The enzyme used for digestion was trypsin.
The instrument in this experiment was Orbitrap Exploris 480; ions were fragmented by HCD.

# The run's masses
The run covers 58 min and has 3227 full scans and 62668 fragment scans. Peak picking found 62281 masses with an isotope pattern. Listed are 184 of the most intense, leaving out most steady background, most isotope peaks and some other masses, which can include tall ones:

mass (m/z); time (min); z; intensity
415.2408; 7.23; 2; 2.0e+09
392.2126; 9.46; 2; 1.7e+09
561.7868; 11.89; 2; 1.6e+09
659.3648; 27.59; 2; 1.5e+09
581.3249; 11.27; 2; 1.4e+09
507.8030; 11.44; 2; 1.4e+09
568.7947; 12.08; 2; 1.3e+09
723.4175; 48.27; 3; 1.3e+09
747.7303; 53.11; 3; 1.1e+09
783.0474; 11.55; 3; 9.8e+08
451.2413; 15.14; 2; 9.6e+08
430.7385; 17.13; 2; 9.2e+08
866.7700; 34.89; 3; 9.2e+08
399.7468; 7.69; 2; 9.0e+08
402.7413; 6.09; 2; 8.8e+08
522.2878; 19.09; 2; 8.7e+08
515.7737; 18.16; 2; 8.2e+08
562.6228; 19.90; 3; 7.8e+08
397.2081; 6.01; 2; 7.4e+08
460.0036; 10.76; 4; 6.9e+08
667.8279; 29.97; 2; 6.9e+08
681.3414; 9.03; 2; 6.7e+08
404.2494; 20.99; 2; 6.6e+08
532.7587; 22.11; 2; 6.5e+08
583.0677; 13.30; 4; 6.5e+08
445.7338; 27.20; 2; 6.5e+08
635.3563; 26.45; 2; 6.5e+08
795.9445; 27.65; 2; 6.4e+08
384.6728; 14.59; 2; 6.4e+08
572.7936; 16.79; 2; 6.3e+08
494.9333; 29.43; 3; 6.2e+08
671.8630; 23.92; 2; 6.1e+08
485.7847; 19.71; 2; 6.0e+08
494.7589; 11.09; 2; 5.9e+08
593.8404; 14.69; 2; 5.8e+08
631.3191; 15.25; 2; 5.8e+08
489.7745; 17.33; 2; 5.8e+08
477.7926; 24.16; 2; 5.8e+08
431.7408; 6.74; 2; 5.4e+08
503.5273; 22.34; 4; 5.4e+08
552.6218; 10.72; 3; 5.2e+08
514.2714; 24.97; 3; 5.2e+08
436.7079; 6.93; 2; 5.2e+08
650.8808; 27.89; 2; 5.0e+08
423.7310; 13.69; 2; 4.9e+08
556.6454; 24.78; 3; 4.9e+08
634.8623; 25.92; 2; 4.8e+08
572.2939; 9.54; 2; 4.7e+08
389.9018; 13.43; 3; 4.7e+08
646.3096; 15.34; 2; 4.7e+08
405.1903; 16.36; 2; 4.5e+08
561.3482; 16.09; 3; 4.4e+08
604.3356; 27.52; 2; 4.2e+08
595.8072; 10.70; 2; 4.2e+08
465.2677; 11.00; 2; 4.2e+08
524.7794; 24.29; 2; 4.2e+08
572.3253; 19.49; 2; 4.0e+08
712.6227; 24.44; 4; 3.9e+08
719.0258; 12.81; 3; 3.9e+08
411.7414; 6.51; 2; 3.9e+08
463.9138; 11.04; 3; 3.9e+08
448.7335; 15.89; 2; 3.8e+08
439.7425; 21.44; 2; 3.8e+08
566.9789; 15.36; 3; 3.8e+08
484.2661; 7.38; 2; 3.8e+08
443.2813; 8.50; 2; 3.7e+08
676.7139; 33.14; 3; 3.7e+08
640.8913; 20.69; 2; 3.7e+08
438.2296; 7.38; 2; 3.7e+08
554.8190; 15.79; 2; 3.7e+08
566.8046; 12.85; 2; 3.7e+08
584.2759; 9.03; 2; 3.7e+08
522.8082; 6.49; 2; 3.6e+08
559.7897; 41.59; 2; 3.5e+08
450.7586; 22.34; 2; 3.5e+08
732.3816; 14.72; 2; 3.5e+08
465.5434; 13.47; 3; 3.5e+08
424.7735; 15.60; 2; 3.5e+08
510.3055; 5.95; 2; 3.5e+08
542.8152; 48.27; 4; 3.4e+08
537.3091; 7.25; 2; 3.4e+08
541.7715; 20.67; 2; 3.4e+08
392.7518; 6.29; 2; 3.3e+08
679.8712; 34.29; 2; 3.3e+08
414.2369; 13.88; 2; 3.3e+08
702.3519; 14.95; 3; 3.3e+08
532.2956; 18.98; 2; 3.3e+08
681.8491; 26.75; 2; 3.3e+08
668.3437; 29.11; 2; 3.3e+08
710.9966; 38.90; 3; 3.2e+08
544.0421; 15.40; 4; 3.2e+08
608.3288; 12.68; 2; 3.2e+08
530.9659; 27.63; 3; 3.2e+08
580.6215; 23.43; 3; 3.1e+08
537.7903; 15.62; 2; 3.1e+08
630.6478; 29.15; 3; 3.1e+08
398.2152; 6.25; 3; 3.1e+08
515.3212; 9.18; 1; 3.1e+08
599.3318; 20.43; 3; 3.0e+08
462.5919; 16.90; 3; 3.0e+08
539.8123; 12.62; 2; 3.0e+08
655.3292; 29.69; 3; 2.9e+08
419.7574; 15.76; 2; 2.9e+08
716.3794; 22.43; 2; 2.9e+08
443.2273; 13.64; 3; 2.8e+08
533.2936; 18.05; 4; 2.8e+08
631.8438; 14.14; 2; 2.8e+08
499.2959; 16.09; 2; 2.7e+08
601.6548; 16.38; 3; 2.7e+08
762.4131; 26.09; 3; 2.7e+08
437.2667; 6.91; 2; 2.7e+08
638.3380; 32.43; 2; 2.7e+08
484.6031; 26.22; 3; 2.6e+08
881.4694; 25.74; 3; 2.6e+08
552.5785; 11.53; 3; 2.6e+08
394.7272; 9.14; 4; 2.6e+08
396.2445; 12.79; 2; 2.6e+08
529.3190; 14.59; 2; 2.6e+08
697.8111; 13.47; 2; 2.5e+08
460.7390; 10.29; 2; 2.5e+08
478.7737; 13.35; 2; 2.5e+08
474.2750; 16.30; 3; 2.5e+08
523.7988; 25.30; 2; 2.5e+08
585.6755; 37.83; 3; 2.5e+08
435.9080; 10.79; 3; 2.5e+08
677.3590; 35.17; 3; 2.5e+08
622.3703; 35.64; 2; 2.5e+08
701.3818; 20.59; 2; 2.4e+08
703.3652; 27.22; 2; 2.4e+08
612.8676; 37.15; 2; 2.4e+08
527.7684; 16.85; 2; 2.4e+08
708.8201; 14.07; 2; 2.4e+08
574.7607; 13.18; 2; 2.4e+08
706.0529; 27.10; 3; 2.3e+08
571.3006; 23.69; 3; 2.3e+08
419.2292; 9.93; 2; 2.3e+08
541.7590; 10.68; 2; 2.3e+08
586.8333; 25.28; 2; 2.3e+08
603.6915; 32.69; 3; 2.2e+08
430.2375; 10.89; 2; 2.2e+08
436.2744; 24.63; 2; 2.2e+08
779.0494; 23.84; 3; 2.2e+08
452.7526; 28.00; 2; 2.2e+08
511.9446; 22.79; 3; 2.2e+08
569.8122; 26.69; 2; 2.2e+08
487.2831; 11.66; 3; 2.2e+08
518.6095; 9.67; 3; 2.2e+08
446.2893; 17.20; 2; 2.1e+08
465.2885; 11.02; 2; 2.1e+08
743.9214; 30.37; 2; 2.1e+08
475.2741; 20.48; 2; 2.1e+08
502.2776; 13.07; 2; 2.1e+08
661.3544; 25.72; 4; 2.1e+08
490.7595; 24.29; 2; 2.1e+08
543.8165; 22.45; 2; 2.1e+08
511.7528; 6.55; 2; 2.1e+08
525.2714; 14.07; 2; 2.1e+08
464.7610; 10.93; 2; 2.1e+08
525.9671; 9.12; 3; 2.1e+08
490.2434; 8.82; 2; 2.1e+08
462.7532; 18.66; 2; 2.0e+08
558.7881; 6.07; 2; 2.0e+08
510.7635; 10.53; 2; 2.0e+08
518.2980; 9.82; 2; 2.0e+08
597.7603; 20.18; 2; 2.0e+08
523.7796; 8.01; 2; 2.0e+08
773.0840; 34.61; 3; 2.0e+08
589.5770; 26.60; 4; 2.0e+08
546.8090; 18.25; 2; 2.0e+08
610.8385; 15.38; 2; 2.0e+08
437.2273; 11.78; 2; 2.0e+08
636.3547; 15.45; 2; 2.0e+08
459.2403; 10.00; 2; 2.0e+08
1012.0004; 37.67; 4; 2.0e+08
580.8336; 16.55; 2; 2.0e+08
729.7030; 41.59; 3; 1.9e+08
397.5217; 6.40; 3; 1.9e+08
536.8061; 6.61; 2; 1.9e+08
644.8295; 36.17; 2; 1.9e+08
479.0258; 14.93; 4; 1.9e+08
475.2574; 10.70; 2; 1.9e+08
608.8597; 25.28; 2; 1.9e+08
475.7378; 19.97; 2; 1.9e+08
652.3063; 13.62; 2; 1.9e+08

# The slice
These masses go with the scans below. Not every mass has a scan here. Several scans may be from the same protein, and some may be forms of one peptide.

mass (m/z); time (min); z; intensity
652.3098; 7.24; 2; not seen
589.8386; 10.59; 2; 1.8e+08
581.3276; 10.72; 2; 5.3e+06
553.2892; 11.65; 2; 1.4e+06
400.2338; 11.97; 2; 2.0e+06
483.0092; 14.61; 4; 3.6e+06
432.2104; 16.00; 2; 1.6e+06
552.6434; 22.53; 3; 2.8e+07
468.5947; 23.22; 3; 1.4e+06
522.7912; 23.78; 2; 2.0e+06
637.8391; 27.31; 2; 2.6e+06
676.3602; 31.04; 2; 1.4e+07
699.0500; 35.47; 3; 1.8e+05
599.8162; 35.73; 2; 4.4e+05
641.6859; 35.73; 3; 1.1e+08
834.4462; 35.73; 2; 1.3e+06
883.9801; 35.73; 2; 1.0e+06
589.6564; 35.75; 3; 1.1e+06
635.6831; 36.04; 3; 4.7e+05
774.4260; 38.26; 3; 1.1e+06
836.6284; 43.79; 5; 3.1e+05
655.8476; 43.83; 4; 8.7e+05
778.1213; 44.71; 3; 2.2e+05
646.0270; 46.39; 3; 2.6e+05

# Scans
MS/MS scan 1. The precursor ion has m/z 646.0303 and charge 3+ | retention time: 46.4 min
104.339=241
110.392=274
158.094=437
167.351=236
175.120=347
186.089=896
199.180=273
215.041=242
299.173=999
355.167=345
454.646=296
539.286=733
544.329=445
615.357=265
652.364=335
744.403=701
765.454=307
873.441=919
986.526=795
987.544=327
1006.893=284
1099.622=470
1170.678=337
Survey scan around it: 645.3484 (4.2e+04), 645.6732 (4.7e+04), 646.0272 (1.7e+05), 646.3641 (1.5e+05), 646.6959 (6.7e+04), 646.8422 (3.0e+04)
Top candidate: NAIPAADLAIIEEAAANIR (confidence 0.90)
Peaks accounted for:
175.12,y1
544.33,y5
615.36,y6
744.40,y7
873.44,y8
986.53,y9
1099.62,y10
1170.68,y11
186.09,b2
299.17,b3
158.09,a2
355.17,internal PAAD
539.29,internal PAADLA

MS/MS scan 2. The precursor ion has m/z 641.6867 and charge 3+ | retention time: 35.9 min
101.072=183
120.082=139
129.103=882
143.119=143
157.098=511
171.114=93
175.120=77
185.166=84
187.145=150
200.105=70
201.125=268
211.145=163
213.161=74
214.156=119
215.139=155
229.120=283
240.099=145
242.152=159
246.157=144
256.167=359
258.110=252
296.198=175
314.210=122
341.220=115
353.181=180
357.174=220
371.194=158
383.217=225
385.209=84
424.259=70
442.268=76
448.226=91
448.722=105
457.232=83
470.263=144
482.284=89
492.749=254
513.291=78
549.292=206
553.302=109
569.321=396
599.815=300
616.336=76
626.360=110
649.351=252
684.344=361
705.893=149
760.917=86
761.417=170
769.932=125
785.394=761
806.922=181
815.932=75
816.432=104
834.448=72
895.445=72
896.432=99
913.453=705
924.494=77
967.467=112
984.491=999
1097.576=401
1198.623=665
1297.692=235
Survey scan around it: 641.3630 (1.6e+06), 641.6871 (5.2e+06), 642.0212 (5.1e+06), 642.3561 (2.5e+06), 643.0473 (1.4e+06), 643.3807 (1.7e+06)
Top candidate: GVVEQLVTLAQTDSVHAR (confidence 0.99)
Peaks accounted for:
175.12,y1
246.16,y2
383.22,y3
482.28,y4
569.32,y5
684.34,y6
785.39,y7
913.45,y8
457.23,y8++
984.49,y9
492.75,y9++
1097.58,y10
549.29,y10++
1198.62,y11
599.82,y11++
1297.69,y12
649.35,y12++
705.89,y13++
834.45,y15++
157.10,b2
256.17,b3
385.21,b4
626.36,b6
895.45,y8-H2O
896.43,y8-NH3
448.23,y8-H2O++
448.72,y8-NH3++
967.47,y9-NH3
760.92,y14-H2O++
129.10,a2
185.17,internal LV-CO
187.15,internal TL-CO
200.11,internal AQ
201.13,internal VT
213.16,internal LV
214.16,internal QL-CO
215.14,internal TL
229.12,internal VE
240.10,internal EQ-H2O
242.15,internal QL
258.11,internal EQ
296.20,internal LVT-H2O
314.21,internal LVT
341.22,internal QLV
353.18,internal EQL-H2O
371.19,internal EQL
442.27,internal QLVT
470.26,internal VEQL
101.07,Imm-Q

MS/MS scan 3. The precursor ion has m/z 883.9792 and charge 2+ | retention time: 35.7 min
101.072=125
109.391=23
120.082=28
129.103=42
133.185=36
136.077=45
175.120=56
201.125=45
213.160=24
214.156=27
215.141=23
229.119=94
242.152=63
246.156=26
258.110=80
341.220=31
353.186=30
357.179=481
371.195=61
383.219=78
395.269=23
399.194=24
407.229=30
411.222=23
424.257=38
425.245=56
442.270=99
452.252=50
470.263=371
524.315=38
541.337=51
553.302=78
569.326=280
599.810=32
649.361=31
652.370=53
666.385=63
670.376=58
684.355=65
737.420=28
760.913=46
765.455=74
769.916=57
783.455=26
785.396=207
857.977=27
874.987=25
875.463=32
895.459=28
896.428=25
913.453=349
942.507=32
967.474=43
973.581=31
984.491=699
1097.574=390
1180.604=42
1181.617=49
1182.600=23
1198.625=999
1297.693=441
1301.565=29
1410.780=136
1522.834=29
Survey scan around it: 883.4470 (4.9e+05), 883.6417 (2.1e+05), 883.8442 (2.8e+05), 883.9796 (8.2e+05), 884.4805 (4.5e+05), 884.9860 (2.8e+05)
Relative to scan 2, this peptide measures about 156.09 Da lighter. The two peak together, so the shorter may have broken off the longer in the ion source. Recurring here: scan 2's y3, y6, y7, y8, y9, y10, y11++ and y12. Moved by the same mass: scan 2's b4 to 229.12 (b2 here), b6 to 470.26 (b4 here).
Top candidate: VEQLVTLAQTDSVHAR (confidence 0.99)
Peaks accounted for:
175.12,y1
246.16,y2
383.22,y3
684.36,y6
785.40,y7
913.45,y8
984.49,y9
1097.57,y10
599.81,y11++
1297.69,y12
1410.78,y13
769.92,y14++
229.12,b2
357.18,b3
470.26,b4
569.33,b5
670.38,b6
783.46,b7
1198.63,b11
896.43,y8-NH3
967.47,y9-NH3
760.91,y14-H2O++
452.25,b4-H2O
652.37,b6-H2O
765.46,b7-H2O
1180.60,b11-H2O
1181.62,b11-NH3
201.13,a2
442.27,a4
541.34,a5
875.46,prec-NH3++
213.16,internal LV
214.16,internal QL-CO
215.14,internal TL
242.15,internal QL
258.11,internal EQ
341.22,internal QLV
353.19,internal EQL-H2O
371.20,internal EQL
101.07,Imm-Q

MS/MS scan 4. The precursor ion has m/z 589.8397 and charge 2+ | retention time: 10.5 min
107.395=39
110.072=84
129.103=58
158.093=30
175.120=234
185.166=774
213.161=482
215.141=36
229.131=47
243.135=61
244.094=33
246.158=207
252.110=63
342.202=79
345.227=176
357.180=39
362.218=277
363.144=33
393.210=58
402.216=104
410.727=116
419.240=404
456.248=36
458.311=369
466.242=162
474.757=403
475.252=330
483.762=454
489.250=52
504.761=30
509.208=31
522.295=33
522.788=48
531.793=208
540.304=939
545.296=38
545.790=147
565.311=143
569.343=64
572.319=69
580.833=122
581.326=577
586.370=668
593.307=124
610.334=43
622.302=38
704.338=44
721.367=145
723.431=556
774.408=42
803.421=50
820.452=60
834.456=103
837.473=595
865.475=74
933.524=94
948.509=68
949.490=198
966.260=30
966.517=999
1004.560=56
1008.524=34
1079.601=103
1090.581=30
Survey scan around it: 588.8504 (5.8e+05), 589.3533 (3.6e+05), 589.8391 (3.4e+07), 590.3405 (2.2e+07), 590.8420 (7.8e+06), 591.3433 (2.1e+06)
Top candidate: VLENHQLVAR (confidence 0.99)
Peaks accounted for:
175.12,y1
246.16,y2
345.23,y3
458.31,y4
586.37,y5
723.43,y6
362.22,y6++
837.47,y7
419.24,y7++
966.52,y8
483.76,y8++
1079.60,y9
540.30,y9++
213.16,b2
342.20,b3
456.25,b4
593.31,b5
721.37,b6
834.46,b7
933.52,b8
1004.56,b9
158.09,y1-NH3
229.13,y2-NH3
569.34,y5-NH3
820.45,y7-NH3
410.73,y7-NH3++
948.51,y8-H2O
949.49,y8-NH3
474.76,y8-H2O++
475.25,y8-NH3++
531.79,y9-NH3++
704.34,b6-NH3
185.17,a2
565.31,a5
580.83,prec-H2O++
581.33,prec-NH3++
215.14,internal LE-CO
243.14,internal LE
244.09,internal EN
252.11,internal NH
357.18,internal LEN
110.07,Imm-H

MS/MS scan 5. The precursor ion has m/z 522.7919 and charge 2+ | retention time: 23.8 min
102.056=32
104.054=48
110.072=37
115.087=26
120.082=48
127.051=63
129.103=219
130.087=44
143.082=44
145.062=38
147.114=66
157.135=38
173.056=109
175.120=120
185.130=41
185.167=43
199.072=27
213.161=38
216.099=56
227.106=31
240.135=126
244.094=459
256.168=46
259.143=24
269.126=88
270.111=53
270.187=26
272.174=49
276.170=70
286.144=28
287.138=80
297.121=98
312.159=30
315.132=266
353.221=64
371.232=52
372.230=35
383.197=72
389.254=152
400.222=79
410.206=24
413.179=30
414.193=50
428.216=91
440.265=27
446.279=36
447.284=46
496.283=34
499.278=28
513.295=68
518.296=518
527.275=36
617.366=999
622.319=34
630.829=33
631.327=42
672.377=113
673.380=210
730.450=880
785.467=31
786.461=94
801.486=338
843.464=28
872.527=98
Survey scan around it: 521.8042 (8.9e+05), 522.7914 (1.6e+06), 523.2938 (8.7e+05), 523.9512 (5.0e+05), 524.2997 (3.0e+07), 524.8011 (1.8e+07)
Top candidate: GDAALVELTR (confidence 0.99)
Peaks accounted for:
175.12,y1
276.17,y2
389.25,y3
518.30,y4
617.37,y5
730.45,y6
801.49,y7
872.53,y8
173.06,b2
244.09,b3
315.13,b4
428.22,b5
259.14,y2-NH3
372.23,y3-NH3
297.12,b4-H2O
410.21,b5-H2O
145.06,a2
216.10,a3
287.14,a4
400.22,a5
115.09,internal AA-CO
143.08,internal AA
157.14,internal AL-CO
185.13,internal AL
185.17,internal LV-CO
213.16,internal LV
256.17,internal AAL
102.06,Imm-E

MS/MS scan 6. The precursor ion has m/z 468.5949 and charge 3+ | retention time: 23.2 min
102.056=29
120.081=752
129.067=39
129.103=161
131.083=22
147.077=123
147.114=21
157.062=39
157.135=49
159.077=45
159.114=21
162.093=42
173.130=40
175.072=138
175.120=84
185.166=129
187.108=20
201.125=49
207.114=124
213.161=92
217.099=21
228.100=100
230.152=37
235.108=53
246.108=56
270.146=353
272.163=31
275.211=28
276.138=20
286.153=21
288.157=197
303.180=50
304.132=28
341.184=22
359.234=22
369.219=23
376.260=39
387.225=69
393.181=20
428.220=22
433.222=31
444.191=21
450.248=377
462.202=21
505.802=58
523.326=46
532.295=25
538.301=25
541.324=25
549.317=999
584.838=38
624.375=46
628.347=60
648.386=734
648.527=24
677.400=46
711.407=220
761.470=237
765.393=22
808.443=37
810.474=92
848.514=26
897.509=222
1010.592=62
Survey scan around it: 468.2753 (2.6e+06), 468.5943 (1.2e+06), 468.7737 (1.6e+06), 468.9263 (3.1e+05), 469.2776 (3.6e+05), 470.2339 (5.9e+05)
Top candidate: FSSALSVSTFTKK via the M+1 peak (confidence 0.99)
Peaks accounted for:
147.11,y1
275.21,y2
376.26,y3
523.33,y4
624.38,y5
711.41,y6
810.47,y7
897.51,y8
1010.59,y9
505.80,y9++
541.32,y10++
584.84,y11++
628.35,y12++
235.11,b2
393.18,b4
129.10,y1-H2O
359.23,y3-NH3
217.10,b2-H2O
304.13,b3-H2O
207.11,a2
228.10,internal SSA-H2O
246.11,internal SSA
270.15,internal VST-H2O
272.16,internal SAL
288.16,internal VST
387.23,internal LSVS
120.08,Imm-F

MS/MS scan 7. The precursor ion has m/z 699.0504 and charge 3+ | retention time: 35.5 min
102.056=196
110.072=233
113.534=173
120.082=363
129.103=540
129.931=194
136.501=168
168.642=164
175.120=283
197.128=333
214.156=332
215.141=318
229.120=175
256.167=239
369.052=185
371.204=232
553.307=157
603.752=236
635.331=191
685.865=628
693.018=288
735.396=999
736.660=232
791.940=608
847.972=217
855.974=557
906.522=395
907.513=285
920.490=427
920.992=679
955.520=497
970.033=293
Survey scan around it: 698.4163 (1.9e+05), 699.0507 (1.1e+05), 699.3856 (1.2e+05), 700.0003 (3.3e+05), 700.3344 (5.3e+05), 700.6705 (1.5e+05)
Relative to scan 2, the neutral mass is about 172.09 Da heavier. The peaks in common include that scan's b3 and y1. Shifted by that mass, divided by the ion's charge: that scan's y10++ to 635.33 (y11++ here), y11++ to 685.87 (y12++ here), y12++ to 735.40 (y13++ here), y13++ to 791.94 (y14++ here), y15++ to 920.49 (y16++ here).
Top candidate: GVVEQLVTLAQTDSVH(+15.99)ARR (confidence 0.65)
Peaks accounted for:
175.12,y1
635.33,y11++
685.87,y12++
735.40,y13++
791.94,y14++
855.97,y15++
920.49,y16++
970.03,y17++
256.17,b3
129.10,a2
197.13,internal TL-H2O
215.14,internal TL
229.12,internal VE
102.06,Imm-E
110.07,Imm-H
920.99,y16++ isotope

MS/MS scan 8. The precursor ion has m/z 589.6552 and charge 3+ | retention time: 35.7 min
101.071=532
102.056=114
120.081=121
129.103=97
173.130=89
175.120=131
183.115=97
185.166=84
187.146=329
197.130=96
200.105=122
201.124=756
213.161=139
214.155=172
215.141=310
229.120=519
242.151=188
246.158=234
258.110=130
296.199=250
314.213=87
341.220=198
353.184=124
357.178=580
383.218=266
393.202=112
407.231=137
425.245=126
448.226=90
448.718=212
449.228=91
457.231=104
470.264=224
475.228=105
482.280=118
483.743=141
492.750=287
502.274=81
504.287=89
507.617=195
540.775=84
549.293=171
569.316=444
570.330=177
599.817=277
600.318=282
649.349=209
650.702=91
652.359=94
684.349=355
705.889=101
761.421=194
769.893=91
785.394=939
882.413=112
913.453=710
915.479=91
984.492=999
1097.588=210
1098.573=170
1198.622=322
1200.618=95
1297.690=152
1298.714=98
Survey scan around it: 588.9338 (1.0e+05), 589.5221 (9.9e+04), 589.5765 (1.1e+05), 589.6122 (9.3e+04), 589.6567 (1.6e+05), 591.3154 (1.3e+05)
The same neutral mass as scan 3, in a different charge state and at about the same time. Recurring here: scan 3's y3, y6, y7, y8, y9, y10, y11++ and y12.
Top candidate: VEQLVTLAQTDSVHAR (confidence 0.99)
Peaks accounted for:
175.12,y1
246.16,y2
383.22,y3
482.28,y4
569.32,y5
684.35,y6
785.39,y7
393.20,y7++
913.45,y8
457.23,y8++
984.49,y9
492.75,y9++
1097.59,y10
549.29,y10++
599.82,y11++
1297.69,y12
649.35,y12++
705.89,y13++
229.12,b2
357.18,b3
470.26,b4
1198.62,b11
448.23,y8-H2O++
448.72,y8-NH3++
483.74,y9-H2O++
540.78,y10-NH3++
761.42,y14-NH3++
201.12,a2
185.17,internal LV-CO
187.15,internal TL-CO
197.13,internal TL-H2O
200.11,internal AQ
213.16,internal LV
214.16,internal QL-CO
215.14,internal TL
242.15,internal QL
258.11,internal EQ
341.22,internal QLV
101.07,Imm-Q
102.06,Imm-E
600.32,y11++ isotope

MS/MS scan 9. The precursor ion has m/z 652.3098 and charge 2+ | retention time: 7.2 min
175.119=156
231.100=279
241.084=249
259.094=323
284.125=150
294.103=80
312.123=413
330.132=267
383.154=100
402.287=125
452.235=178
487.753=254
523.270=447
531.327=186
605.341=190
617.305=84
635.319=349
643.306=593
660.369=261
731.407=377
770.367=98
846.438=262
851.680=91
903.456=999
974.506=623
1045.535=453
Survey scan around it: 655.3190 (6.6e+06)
Top candidate: EEAAGDAEEKVR (confidence 0.90)
Peaks accounted for:
175.12,y1
402.29,y3
531.33,y4
660.37,y5
731.41,y6
846.44,y7
903.46,y8
452.24,y8++
974.51,y9
487.75,y9++
1045.54,y10
523.27,y10++
259.09,b2
330.13,b3
241.08,b2-H2O
312.12,b3-H2O
383.15,b4-H2O
231.10,a2
643.31,prec-H2O++

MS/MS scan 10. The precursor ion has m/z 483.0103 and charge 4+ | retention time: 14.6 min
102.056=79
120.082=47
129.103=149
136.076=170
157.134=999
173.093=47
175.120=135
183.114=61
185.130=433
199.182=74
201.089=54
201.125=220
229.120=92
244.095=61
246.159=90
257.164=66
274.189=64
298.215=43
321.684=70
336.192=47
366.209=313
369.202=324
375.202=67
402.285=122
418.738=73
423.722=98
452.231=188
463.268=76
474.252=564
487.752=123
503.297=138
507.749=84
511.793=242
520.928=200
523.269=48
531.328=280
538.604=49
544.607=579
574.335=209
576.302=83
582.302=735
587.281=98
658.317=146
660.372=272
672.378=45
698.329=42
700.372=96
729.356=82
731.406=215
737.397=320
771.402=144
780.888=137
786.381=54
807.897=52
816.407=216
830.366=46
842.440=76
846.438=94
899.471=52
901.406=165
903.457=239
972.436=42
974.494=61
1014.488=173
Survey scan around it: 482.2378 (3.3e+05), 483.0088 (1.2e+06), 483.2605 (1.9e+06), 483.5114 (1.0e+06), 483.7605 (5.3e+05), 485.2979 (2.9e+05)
Against scan 9, this peptide measures about 625.41 Da heavier. Recurring here: that scan's y5, y6, y7, y8, y8++, y9, y9++ and y10++.
Top candidate: ALLATREEAAGDAEEKVR (confidence 0.99)
Peaks accounted for:
175.12,y1
274.19,y2
402.29,y3
531.33,y4
660.37,y5
731.41,y6
366.21,y6++
846.44,y7
423.72,y7++
903.46,y8
452.23,y8++
974.49,y9
487.75,y9++
523.27,y10++
780.89,y14++
520.93,y14+++
816.41,y15++
544.61,y15+++
582.30,y16+++
185.13,b2
298.22,b3
257.16,y2-NH3
321.68,y5-H2O++
807.90,y15-NH3++
157.13,a2
173.09,internal AT
201.09,internal EA
244.10,internal AGD
102.06,Imm-E

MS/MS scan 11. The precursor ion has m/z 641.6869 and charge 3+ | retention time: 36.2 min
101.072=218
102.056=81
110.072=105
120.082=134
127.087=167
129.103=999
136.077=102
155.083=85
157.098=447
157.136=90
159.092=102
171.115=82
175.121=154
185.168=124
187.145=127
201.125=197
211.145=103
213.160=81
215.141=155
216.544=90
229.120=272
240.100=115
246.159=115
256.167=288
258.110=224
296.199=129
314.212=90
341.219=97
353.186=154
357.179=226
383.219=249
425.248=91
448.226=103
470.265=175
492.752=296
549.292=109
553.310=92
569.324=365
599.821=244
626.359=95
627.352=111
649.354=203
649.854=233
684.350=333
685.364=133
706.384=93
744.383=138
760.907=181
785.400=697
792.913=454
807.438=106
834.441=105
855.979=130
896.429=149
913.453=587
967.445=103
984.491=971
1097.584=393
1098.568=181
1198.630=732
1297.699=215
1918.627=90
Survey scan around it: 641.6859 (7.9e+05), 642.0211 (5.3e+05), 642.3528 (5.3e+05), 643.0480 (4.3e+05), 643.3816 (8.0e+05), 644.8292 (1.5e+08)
Same precursor as scan 2 and at about the same time. The peaks in common include scan 2's y9++, y10, y10++, y11, y11++, y12, y12++ and y15++.
Top candidate: GVVEQLVTLAQTDSVHAR (confidence 0.99)
Peaks accounted for:
175.12,y1
246.16,y2
383.22,y3
569.32,y5
684.35,y6
785.40,y7
913.45,y8
984.49,y9
492.75,y9++
1097.58,y10
549.29,y10++
1198.63,y11
599.82,y11++
1297.70,y12
649.35,y12++
834.44,y15++
157.10,b2
256.17,b3
626.36,b6
896.43,y8-NH3
448.23,y8-H2O++
129.10,a2
185.17,internal LV-CO
187.15,internal TL-CO
201.13,internal VT
213.16,internal LV
215.14,internal TL
229.12,internal VE
240.10,internal EQ-H2O
258.11,internal EQ
296.20,internal LVT-H2O
314.21,internal LVT
341.22,internal QLV
357.18,internal VEQ
470.27,internal VEQL
101.07,Imm-Q
102.06,Imm-E
110.07,Imm-H
649.85,y12++ isotope

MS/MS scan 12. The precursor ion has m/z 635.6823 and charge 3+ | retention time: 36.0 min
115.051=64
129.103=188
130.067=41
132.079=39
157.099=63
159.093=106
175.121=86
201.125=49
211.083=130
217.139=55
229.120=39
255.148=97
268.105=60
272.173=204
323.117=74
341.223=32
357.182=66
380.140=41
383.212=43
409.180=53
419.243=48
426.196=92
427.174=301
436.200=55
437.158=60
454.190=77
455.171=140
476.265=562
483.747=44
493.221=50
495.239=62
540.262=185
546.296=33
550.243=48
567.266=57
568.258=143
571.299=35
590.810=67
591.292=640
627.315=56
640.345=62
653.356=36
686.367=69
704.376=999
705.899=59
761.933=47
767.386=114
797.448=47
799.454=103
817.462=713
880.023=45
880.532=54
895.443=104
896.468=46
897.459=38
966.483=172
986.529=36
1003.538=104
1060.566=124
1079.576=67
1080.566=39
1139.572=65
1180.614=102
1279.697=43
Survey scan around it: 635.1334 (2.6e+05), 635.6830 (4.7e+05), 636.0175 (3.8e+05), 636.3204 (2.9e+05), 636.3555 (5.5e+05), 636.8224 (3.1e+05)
Top candidate: GVVEQLVTLAQT(-18.01)DSVHAR (confidence 0.35) / GVVEQLVTLAQTD(-18.01)SVHAR (confidence 0.30) / GVVEQLVTLAQTDS(-18.01)VHAR (confidence 0.20)
Fragments explained for the leading candidate:
175.12,y1
383.21,y3
767.39,y7
895.44,y8
966.48,y9
483.75,y9++
1079.58,y10
1180.61,y11
590.81,y11++
1279.70,y12
640.35,y12++
157.10,b2
129.10,a2

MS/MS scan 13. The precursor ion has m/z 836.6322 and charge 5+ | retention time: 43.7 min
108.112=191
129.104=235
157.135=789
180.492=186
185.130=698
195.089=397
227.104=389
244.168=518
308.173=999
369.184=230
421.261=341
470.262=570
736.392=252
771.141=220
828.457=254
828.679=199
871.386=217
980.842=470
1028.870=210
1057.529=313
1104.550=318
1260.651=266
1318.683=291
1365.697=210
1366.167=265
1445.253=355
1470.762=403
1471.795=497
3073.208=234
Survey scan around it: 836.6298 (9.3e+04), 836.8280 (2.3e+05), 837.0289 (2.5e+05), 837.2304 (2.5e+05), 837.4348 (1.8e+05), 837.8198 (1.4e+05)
Top candidate: unidentified

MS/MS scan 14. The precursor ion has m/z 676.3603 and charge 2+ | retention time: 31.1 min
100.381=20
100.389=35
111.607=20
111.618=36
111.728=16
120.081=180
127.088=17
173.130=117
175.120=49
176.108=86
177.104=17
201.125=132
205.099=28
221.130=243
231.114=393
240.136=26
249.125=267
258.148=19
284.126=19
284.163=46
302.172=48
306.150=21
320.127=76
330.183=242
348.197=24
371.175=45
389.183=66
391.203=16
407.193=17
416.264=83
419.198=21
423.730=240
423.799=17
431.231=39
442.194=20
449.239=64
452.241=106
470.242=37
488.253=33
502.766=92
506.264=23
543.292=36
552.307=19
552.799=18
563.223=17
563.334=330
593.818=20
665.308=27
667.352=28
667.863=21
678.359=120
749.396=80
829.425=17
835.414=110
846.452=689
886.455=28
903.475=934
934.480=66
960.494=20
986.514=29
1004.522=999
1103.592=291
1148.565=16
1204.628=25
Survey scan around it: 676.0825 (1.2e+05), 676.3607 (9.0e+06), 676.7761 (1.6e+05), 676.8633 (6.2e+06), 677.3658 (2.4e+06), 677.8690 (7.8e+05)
Top candidate: FTVTGPADFGALR (confidence 0.99)
Peaks accounted for:
175.12,y1
416.26,y4
563.33,y5
678.36,y6
749.40,y7
846.45,y8
423.73,y8++
903.48,y9
452.24,y9++
1004.52,y10
502.77,y10++
1103.59,y11
249.13,b2
348.20,b3
449.24,b4
506.26,b5
829.43,y8-NH3
886.46,y9-NH3
986.51,y10-H2O
543.29,y11-H2O++
593.82,y12-H2O++
231.11,b2-H2O
330.18,b3-H2O
431.23,b4-H2O
488.25,b5-H2O
221.13,a2
667.35,prec-H2O++
173.13,internal TV-CO
177.10,internal FG-CO
201.13,internal TV
205.10,internal FG
240.14,internal VTG-H2O
258.15,internal VTG
284.13,internal PAD
284.16,internal TVT-H2O
302.17,internal TVT
320.13,internal DFG
120.08,Imm-F

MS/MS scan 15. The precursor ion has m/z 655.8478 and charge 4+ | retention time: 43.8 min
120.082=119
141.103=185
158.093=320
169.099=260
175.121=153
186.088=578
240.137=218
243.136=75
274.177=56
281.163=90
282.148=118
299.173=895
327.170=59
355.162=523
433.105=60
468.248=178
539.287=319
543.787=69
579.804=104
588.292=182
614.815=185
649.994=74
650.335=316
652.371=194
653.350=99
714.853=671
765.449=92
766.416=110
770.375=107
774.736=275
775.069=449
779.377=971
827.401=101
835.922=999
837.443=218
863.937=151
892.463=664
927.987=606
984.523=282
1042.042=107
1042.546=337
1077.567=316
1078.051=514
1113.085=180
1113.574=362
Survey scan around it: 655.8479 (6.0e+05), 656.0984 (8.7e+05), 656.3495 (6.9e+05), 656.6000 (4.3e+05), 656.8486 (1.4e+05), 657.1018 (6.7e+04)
Compared with scan 1, this peptide measures about 684.29 Da heavier. Recurring here: scan 1's b2, b3 and y1.
Top candidate: NAIPAADLAIIEEAAANIRDFHER (confidence 0.99)
Peaks accounted for:
175.12,y1
588.29,y4
614.82,y10++
650.34,y11++
714.85,y12++
779.38,y13++
835.92,y14++
892.46,y15++
927.99,y16++
984.52,y17++
1042.04,y18++
1077.57,y19++
1113.09,y20++
774.74,y21+++
186.09,b2
299.17,b3
766.42,b8
837.44,b9
770.38,y13-H2O++
827.40,y14-NH3++
281.16,b3-H2O
282.15,b3-NH3
158.09,a2
141.10,internal PA-CO
169.10,internal PA
240.14,internal PAA
243.14,internal IE
355.16,internal PAAD
468.25,internal PAADL
539.29,internal PAADLA
120.08,Imm-F
775.07,y21+++ isotope

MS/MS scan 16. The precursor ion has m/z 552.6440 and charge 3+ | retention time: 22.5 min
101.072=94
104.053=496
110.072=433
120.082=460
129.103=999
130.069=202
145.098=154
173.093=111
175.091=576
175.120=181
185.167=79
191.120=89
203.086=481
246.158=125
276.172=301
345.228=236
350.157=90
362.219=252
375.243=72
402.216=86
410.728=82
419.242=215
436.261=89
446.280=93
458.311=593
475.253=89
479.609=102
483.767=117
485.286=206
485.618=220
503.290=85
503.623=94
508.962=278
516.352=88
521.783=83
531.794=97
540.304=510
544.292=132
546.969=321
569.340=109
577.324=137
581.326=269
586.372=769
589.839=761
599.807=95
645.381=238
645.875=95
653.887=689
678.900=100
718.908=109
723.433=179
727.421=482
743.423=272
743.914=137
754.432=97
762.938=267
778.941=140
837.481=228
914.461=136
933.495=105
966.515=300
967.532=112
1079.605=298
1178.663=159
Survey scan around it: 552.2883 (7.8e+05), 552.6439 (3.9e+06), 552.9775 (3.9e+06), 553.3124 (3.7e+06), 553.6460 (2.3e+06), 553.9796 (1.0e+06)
Compared with scan 4, the neutral mass is about 477.25 Da heavier. The peaks in common include scan 4's y6, y6++, y7, y7++, y8, y8++, y9 and y9++. Shifted by that mass: scan 4's b4 to 933.50 (b8 here).
Top candidate: MAFKVLENHQLVAR (confidence 0.99)
Peaks accounted for:
175.12,y1
246.16,y2
345.23,y3
458.31,y4
586.37,y5
723.43,y6
362.22,y6++
837.48,y7
419.24,y7++
966.52,y8
483.77,y8++
1079.61,y9
540.30,y9++
1178.66,y10
589.84,y10++
653.89,y11++
436.26,y11+++
727.42,y12++
485.29,y12+++
762.94,y13++
508.96,y13+++
203.09,b2
350.16,b3
577.32,b5
933.50,b8
599.81,b10++
569.34,y5-NH3
410.73,y7-NH3++
475.25,y8-NH3++
531.79,y9-NH3++
581.33,y10-NH3++
645.38,y11-NH3++
718.91,y12-NH3++
754.43,y13-NH3++
175.09,a2
546.97,prec-NH3+++
276.17,internal FK
375.24,internal FKV
446.28,internal AFKV
101.07,Imm-Q
104.05,Imm-M
110.07,Imm-H
120.08,Imm-F
485.62,y12+++ isotope

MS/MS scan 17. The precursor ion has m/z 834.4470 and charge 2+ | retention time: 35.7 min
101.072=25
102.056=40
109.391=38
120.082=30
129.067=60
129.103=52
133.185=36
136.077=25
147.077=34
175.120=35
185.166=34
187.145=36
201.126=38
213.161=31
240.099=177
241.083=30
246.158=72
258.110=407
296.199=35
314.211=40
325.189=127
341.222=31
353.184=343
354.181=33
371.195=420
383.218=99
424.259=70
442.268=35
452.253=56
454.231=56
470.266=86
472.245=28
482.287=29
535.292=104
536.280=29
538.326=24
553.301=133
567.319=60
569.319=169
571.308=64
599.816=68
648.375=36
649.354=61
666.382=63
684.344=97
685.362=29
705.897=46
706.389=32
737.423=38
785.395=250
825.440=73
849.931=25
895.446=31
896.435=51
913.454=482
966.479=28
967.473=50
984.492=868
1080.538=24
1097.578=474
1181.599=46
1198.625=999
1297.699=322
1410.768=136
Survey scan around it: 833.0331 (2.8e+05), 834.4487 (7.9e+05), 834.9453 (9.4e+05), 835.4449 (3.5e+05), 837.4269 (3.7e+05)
Compared with scan 8, this peptide measures about 99.06 Da lighter. The two peak together, so the shorter may have broken off the longer in the ion source. The peaks in common include scan 8's y7, y8, y9, y10, y11++, y12, y12++ and y13++. Moved by the same mass: scan 8's b3 to 258.11 (b2 here), b4 to 371.20 (b3 here).
Top candidate: EQLVTLAQTDSVHAR (confidence 0.99)
Peaks accounted for:
175.12,y1
246.16,y2
383.22,y3
482.29,y4
569.32,y5
684.34,y6
785.40,y7
913.45,y8
984.49,y9
1097.58,y10
1198.63,y11
599.82,y11++
1297.70,y12
649.35,y12++
1410.77,y13
705.90,y13++
258.11,b2
371.20,b3
470.27,b4
571.31,b5
895.45,y8-H2O
896.44,y8-NH3
966.48,y9-H2O
967.47,y9-NH3
1181.60,y11-NH3
240.10,b2-H2O
241.08,b2-NH3
353.18,b3-H2O
452.25,b4-H2O
553.30,b5-H2O
666.38,b6-H2O
737.42,b7-H2O
102.06,a1
442.27,a4
825.44,prec-H2O++
185.17,internal LV-CO
201.13,internal VT
213.16,internal LV
296.20,internal LVT-H2O
314.21,internal LVT
341.22,internal QLV
101.07,Imm-Q

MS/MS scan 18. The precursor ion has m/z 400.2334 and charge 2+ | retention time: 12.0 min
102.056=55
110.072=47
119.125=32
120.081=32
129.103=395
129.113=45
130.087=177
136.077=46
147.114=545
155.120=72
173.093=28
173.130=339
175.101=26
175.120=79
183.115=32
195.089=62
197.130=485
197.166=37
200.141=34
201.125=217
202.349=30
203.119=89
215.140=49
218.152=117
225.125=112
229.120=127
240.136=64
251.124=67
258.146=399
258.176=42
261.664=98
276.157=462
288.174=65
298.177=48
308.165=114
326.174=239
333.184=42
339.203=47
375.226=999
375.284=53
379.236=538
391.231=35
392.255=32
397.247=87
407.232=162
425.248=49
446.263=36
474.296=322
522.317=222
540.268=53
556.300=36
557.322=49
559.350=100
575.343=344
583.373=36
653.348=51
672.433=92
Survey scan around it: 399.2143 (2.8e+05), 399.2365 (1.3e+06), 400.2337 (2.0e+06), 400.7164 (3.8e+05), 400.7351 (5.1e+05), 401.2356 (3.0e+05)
Top candidate: (-17.03)-QLTVLDK (confidence 0.90)
Peaks accounted for:
147.11,y1
375.23,y3
474.30,y4
575.34,y5
288.17,y5++
225.13,b2
326.17,b3
425.25,b4
653.35,b6
129.10,y1-H2O
130.09,y1-NH3
308.17,b3-H2O
407.23,b4-H2O
197.13,a2
298.18,a3
397.25,a4
391.23,prec-H2O++
173.13,internal TV-CO
183.12,internal TV-H2O
201.13,internal TV
215.14,internal LT
229.12,internal LD

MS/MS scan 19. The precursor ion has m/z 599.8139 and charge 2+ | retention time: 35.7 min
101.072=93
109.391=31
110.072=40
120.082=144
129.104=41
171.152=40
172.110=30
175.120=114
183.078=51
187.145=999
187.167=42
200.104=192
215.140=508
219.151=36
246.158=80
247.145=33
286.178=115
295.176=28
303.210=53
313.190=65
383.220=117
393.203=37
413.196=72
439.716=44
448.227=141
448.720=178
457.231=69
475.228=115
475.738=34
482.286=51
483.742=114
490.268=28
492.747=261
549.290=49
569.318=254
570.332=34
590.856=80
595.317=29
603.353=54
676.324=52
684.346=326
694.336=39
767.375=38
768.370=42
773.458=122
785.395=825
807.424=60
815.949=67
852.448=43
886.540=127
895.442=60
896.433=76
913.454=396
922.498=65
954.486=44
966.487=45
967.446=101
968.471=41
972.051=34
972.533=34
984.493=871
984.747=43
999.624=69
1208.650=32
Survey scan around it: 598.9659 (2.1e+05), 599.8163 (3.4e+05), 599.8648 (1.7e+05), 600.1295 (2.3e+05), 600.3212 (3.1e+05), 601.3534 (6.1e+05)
Against scan 17, the neutral mass is about 469.27 Da lighter. The two peak together, so the shorter may have broken off the longer in the ion source. Recurring here: scan 17's y2, y3, y4, y5, y6, y7, y8 and y9.
Top candidate: TLAQTDSVHAR (confidence 0.99)
Peaks accounted for:
175.12,y1
246.16,y2
383.22,y3
482.29,y4
569.32,y5
684.35,y6
785.40,y7
393.20,y7++
913.45,y8
457.23,y8++
984.49,y9
492.75,y9++
549.29,y10++
215.14,b2
286.18,b3
768.37,y7-NH3
895.44,y8-H2O
896.43,y8-NH3
448.23,y8-H2O++
448.72,y8-NH3++
966.49,y9-H2O
483.74,y9-H2O++
187.15,a2
172.11,internal AQ-CO
200.10,internal AQ
313.19,internal LAQ
101.07,Imm-Q
110.07,Imm-H

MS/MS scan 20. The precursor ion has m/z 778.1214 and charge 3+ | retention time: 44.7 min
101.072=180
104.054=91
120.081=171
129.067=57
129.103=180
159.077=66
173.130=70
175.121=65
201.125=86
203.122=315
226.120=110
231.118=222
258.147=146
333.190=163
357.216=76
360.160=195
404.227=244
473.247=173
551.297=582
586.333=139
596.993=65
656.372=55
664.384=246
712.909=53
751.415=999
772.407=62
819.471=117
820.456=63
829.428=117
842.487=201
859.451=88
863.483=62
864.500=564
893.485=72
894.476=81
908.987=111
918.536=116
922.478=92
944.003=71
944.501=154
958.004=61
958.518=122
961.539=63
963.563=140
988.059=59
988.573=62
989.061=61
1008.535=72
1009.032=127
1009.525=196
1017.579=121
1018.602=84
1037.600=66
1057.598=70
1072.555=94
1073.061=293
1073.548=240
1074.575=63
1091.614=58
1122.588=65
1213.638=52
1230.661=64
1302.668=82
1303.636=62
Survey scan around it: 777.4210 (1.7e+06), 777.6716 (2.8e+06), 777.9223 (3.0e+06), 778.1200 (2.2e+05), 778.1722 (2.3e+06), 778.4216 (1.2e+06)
Top candidate: not identified
Several fragments fit a peptide of similar m/z: MVELLKQPQYKPM(+15.99)NVAEQVISLFAGTR/4 at m/z 777.42, with y1 175.12, b2 231.12, y3 333.19, b3 360.16, y4 404.23, b4 473.25, y5 551.30, y7 751.42, y8 864.50, y9 963.56, y10 1091.61, b10 1230.66

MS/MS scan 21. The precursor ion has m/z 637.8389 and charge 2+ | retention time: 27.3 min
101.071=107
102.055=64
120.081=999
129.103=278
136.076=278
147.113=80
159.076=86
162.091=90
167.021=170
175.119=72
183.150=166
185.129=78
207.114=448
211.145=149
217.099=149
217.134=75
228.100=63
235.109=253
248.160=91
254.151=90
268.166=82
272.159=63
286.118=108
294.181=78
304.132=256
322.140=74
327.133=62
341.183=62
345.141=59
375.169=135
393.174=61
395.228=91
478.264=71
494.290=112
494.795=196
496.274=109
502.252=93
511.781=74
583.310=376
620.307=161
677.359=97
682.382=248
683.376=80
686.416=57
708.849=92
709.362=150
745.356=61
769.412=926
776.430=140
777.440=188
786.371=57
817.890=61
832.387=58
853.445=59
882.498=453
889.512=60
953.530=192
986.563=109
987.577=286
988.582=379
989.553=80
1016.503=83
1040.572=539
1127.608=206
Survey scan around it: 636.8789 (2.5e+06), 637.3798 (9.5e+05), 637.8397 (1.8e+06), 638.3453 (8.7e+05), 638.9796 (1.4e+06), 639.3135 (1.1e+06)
Top candidate: FSSALSVSTFTK (confidence 0.99)
Peaks accounted for:
147.11,y1
248.16,y2
395.23,y3
496.27,y4
583.31,y5
682.38,y6
769.41,y7
882.50,y8
953.53,y9
1040.57,y10
1127.61,y11
235.11,b2
322.14,b3
393.17,b4
129.10,y1-H2O
478.26,y4-H2O
511.78,y10-H2O++
217.10,b2-H2O
304.13,b3-H2O
375.17,b4-H2O
207.11,a2
159.08,internal SA
185.13,internal AL
254.15,internal SAL-H2O
272.16,internal SAL
120.08,Imm-F

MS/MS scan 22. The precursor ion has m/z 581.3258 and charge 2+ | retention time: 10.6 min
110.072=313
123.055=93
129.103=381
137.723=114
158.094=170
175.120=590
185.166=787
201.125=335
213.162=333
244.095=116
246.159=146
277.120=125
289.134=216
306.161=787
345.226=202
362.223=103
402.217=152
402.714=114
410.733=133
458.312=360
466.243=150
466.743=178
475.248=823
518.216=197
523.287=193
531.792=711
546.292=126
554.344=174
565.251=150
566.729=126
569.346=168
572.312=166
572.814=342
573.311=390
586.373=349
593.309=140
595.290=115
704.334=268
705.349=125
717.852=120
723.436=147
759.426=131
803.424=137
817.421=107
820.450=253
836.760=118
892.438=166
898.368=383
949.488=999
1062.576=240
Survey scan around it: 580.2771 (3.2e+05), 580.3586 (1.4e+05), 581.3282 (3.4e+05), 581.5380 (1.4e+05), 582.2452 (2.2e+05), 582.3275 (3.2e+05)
Against scan 4, the neutral mass is about 17.03 Da lighter. Recurring here: that scan's b2, y1, y2, y3, y4, y5, y6 and y6++. Moved by the same mass, divided by the ion's charge: scan 4's b6 to 704.33, b7 to 817.42, y7 to 820.45, y7++ to 410.73, y8 to 949.49.
Top candidate: VLEN(-17.03)HQLVAR (confidence 0.75)
Peaks accounted for:
175.12,y1
246.16,y2
345.23,y3
458.31,y4
586.37,y5
723.44,y6
362.22,y6++
820.45,y7
410.73,y7++
949.49,y8
475.25,y8++
1062.58,y9
531.79,y9++
213.16,b2
704.33,b6
817.42,b7
158.09,y1-NH3
569.35,y5-NH3
803.42,y7-NH3
402.22,y7-NH3++
466.24,y8-H2O++
466.74,y8-NH3++
523.29,y9-NH3++
185.17,a2
572.31,prec-H2O++
572.81,prec-NH3++
110.07,Imm-H
573.31,prec-NH3++ isotope

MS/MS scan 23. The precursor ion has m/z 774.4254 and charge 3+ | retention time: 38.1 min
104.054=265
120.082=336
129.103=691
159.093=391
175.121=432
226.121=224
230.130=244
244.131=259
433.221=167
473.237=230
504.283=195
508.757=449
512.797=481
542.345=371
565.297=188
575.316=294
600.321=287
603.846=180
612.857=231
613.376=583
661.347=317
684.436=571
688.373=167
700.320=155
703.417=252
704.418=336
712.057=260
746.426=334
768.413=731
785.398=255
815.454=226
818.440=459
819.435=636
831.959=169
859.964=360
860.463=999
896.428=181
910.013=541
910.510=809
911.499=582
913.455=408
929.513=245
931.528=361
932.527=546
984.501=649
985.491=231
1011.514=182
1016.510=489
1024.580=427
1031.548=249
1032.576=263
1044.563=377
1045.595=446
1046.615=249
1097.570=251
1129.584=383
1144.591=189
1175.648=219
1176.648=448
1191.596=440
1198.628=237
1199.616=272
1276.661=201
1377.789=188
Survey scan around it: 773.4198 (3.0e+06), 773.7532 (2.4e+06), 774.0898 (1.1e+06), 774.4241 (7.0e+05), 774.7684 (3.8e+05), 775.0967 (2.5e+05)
Compared with scan 11, the neutral mass is about 398.22 Da heavier. The peaks in common include scan 11's y1, y7, y8, y9, y10 and y11. Shifted by that mass: that scan's b6 to 1024.58 (b9 here).
Top candidate: ELRGVVEQLVTLAQTDSVHAR (confidence 0.90)
Peaks accounted for:
175.12,y1
785.40,y7
913.46,y8
984.50,y9
1097.57,y10
1198.63,y11
911.50,b8
1024.58,b9
512.80,b9++
612.86,b11++
896.43,y8-NH3
504.28,b9-NH3++
603.85,b11-H2O++
Likely co-fragmented peptide: WADKVGGDISIMLLDKASLER/3 at m/z 773.08, with y5 575.32, b5 600.32, y6 703.42, y7 818.44, y8 931.53, y10 1175.65

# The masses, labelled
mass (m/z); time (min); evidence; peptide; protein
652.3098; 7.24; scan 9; EEAAGDAEEKVR; hisD
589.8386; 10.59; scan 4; VLENHQLVAR; rplQ
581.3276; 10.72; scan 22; VLEN(-17.03)HQLVAR (uncertain); rplQ, if the peptide is right
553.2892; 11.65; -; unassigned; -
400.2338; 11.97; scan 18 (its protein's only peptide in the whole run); (-17.03)-QLTVLDK; D-3-phosphoglycerate dehydrogenase (A0A1M6M5J0) (rests on one peptide)
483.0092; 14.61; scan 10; ALLATREEAAGDAEEKVR; hisD
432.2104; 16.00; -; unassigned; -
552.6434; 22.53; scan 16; MAFKVLENHQLVAR; rplQ
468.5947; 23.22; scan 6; FSSALSVSTFTKK via the M+1 peak; hisD
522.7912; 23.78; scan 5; GDAALVELTR; hisD
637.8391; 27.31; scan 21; FSSALSVSTFTK; hisD
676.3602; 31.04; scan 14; FTVTGPADFGALR; hisD
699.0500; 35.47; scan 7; GVVEQLVTLAQTDSVH(+15.99)ARR (uncertain); rplQ, if the peptide is right
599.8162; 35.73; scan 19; TLAQTDSVHAR; rplQ
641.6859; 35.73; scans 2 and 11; GVVEQLVTLAQTDSVHAR; rplQ
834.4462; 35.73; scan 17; EQLVTLAQTDSVHAR; rplQ
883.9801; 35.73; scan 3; VEQLVTLAQTDSVHAR; rplQ
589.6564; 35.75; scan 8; VEQLVTLAQTDSVHAR; rplQ
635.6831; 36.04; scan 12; GVVEQLVTLAQT(-18.01)DSVHAR (site uncertain); rplQ
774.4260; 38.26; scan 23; ELRGVVEQLVTLAQTDSVHAR; rplQ
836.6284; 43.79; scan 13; unassigned; -
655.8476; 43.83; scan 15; NAIPAADLAIIEEAAANIRDFHER; hisD
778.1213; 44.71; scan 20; unassigned; -
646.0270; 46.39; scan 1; NAIPAADLAIIEEAAANIR; hisD

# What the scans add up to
- Scans 1, 5, 6, 9, 10, 14, 15 and 21: 8 peptides of Histidinol dehydrogenase (hisD, A0A4P6HKZ9, Solidesulfovibrio carbinolicus). These scans cover residues 6-36, 46-55, 79-102 and 383-395 of its 434 residues.
- Scans 2, 3, 4, 8, 11, 12, 16, 17, 19 and 23: 7 peptides of Large ribosomal subunit protein bL17 (rplQ, A0A4P6HNR9, Solidesulfovibrio carbinolicus). These scans cover residues 43-63 and 65-78 of its 138 residues. Scans 7 and 22 may belong here too.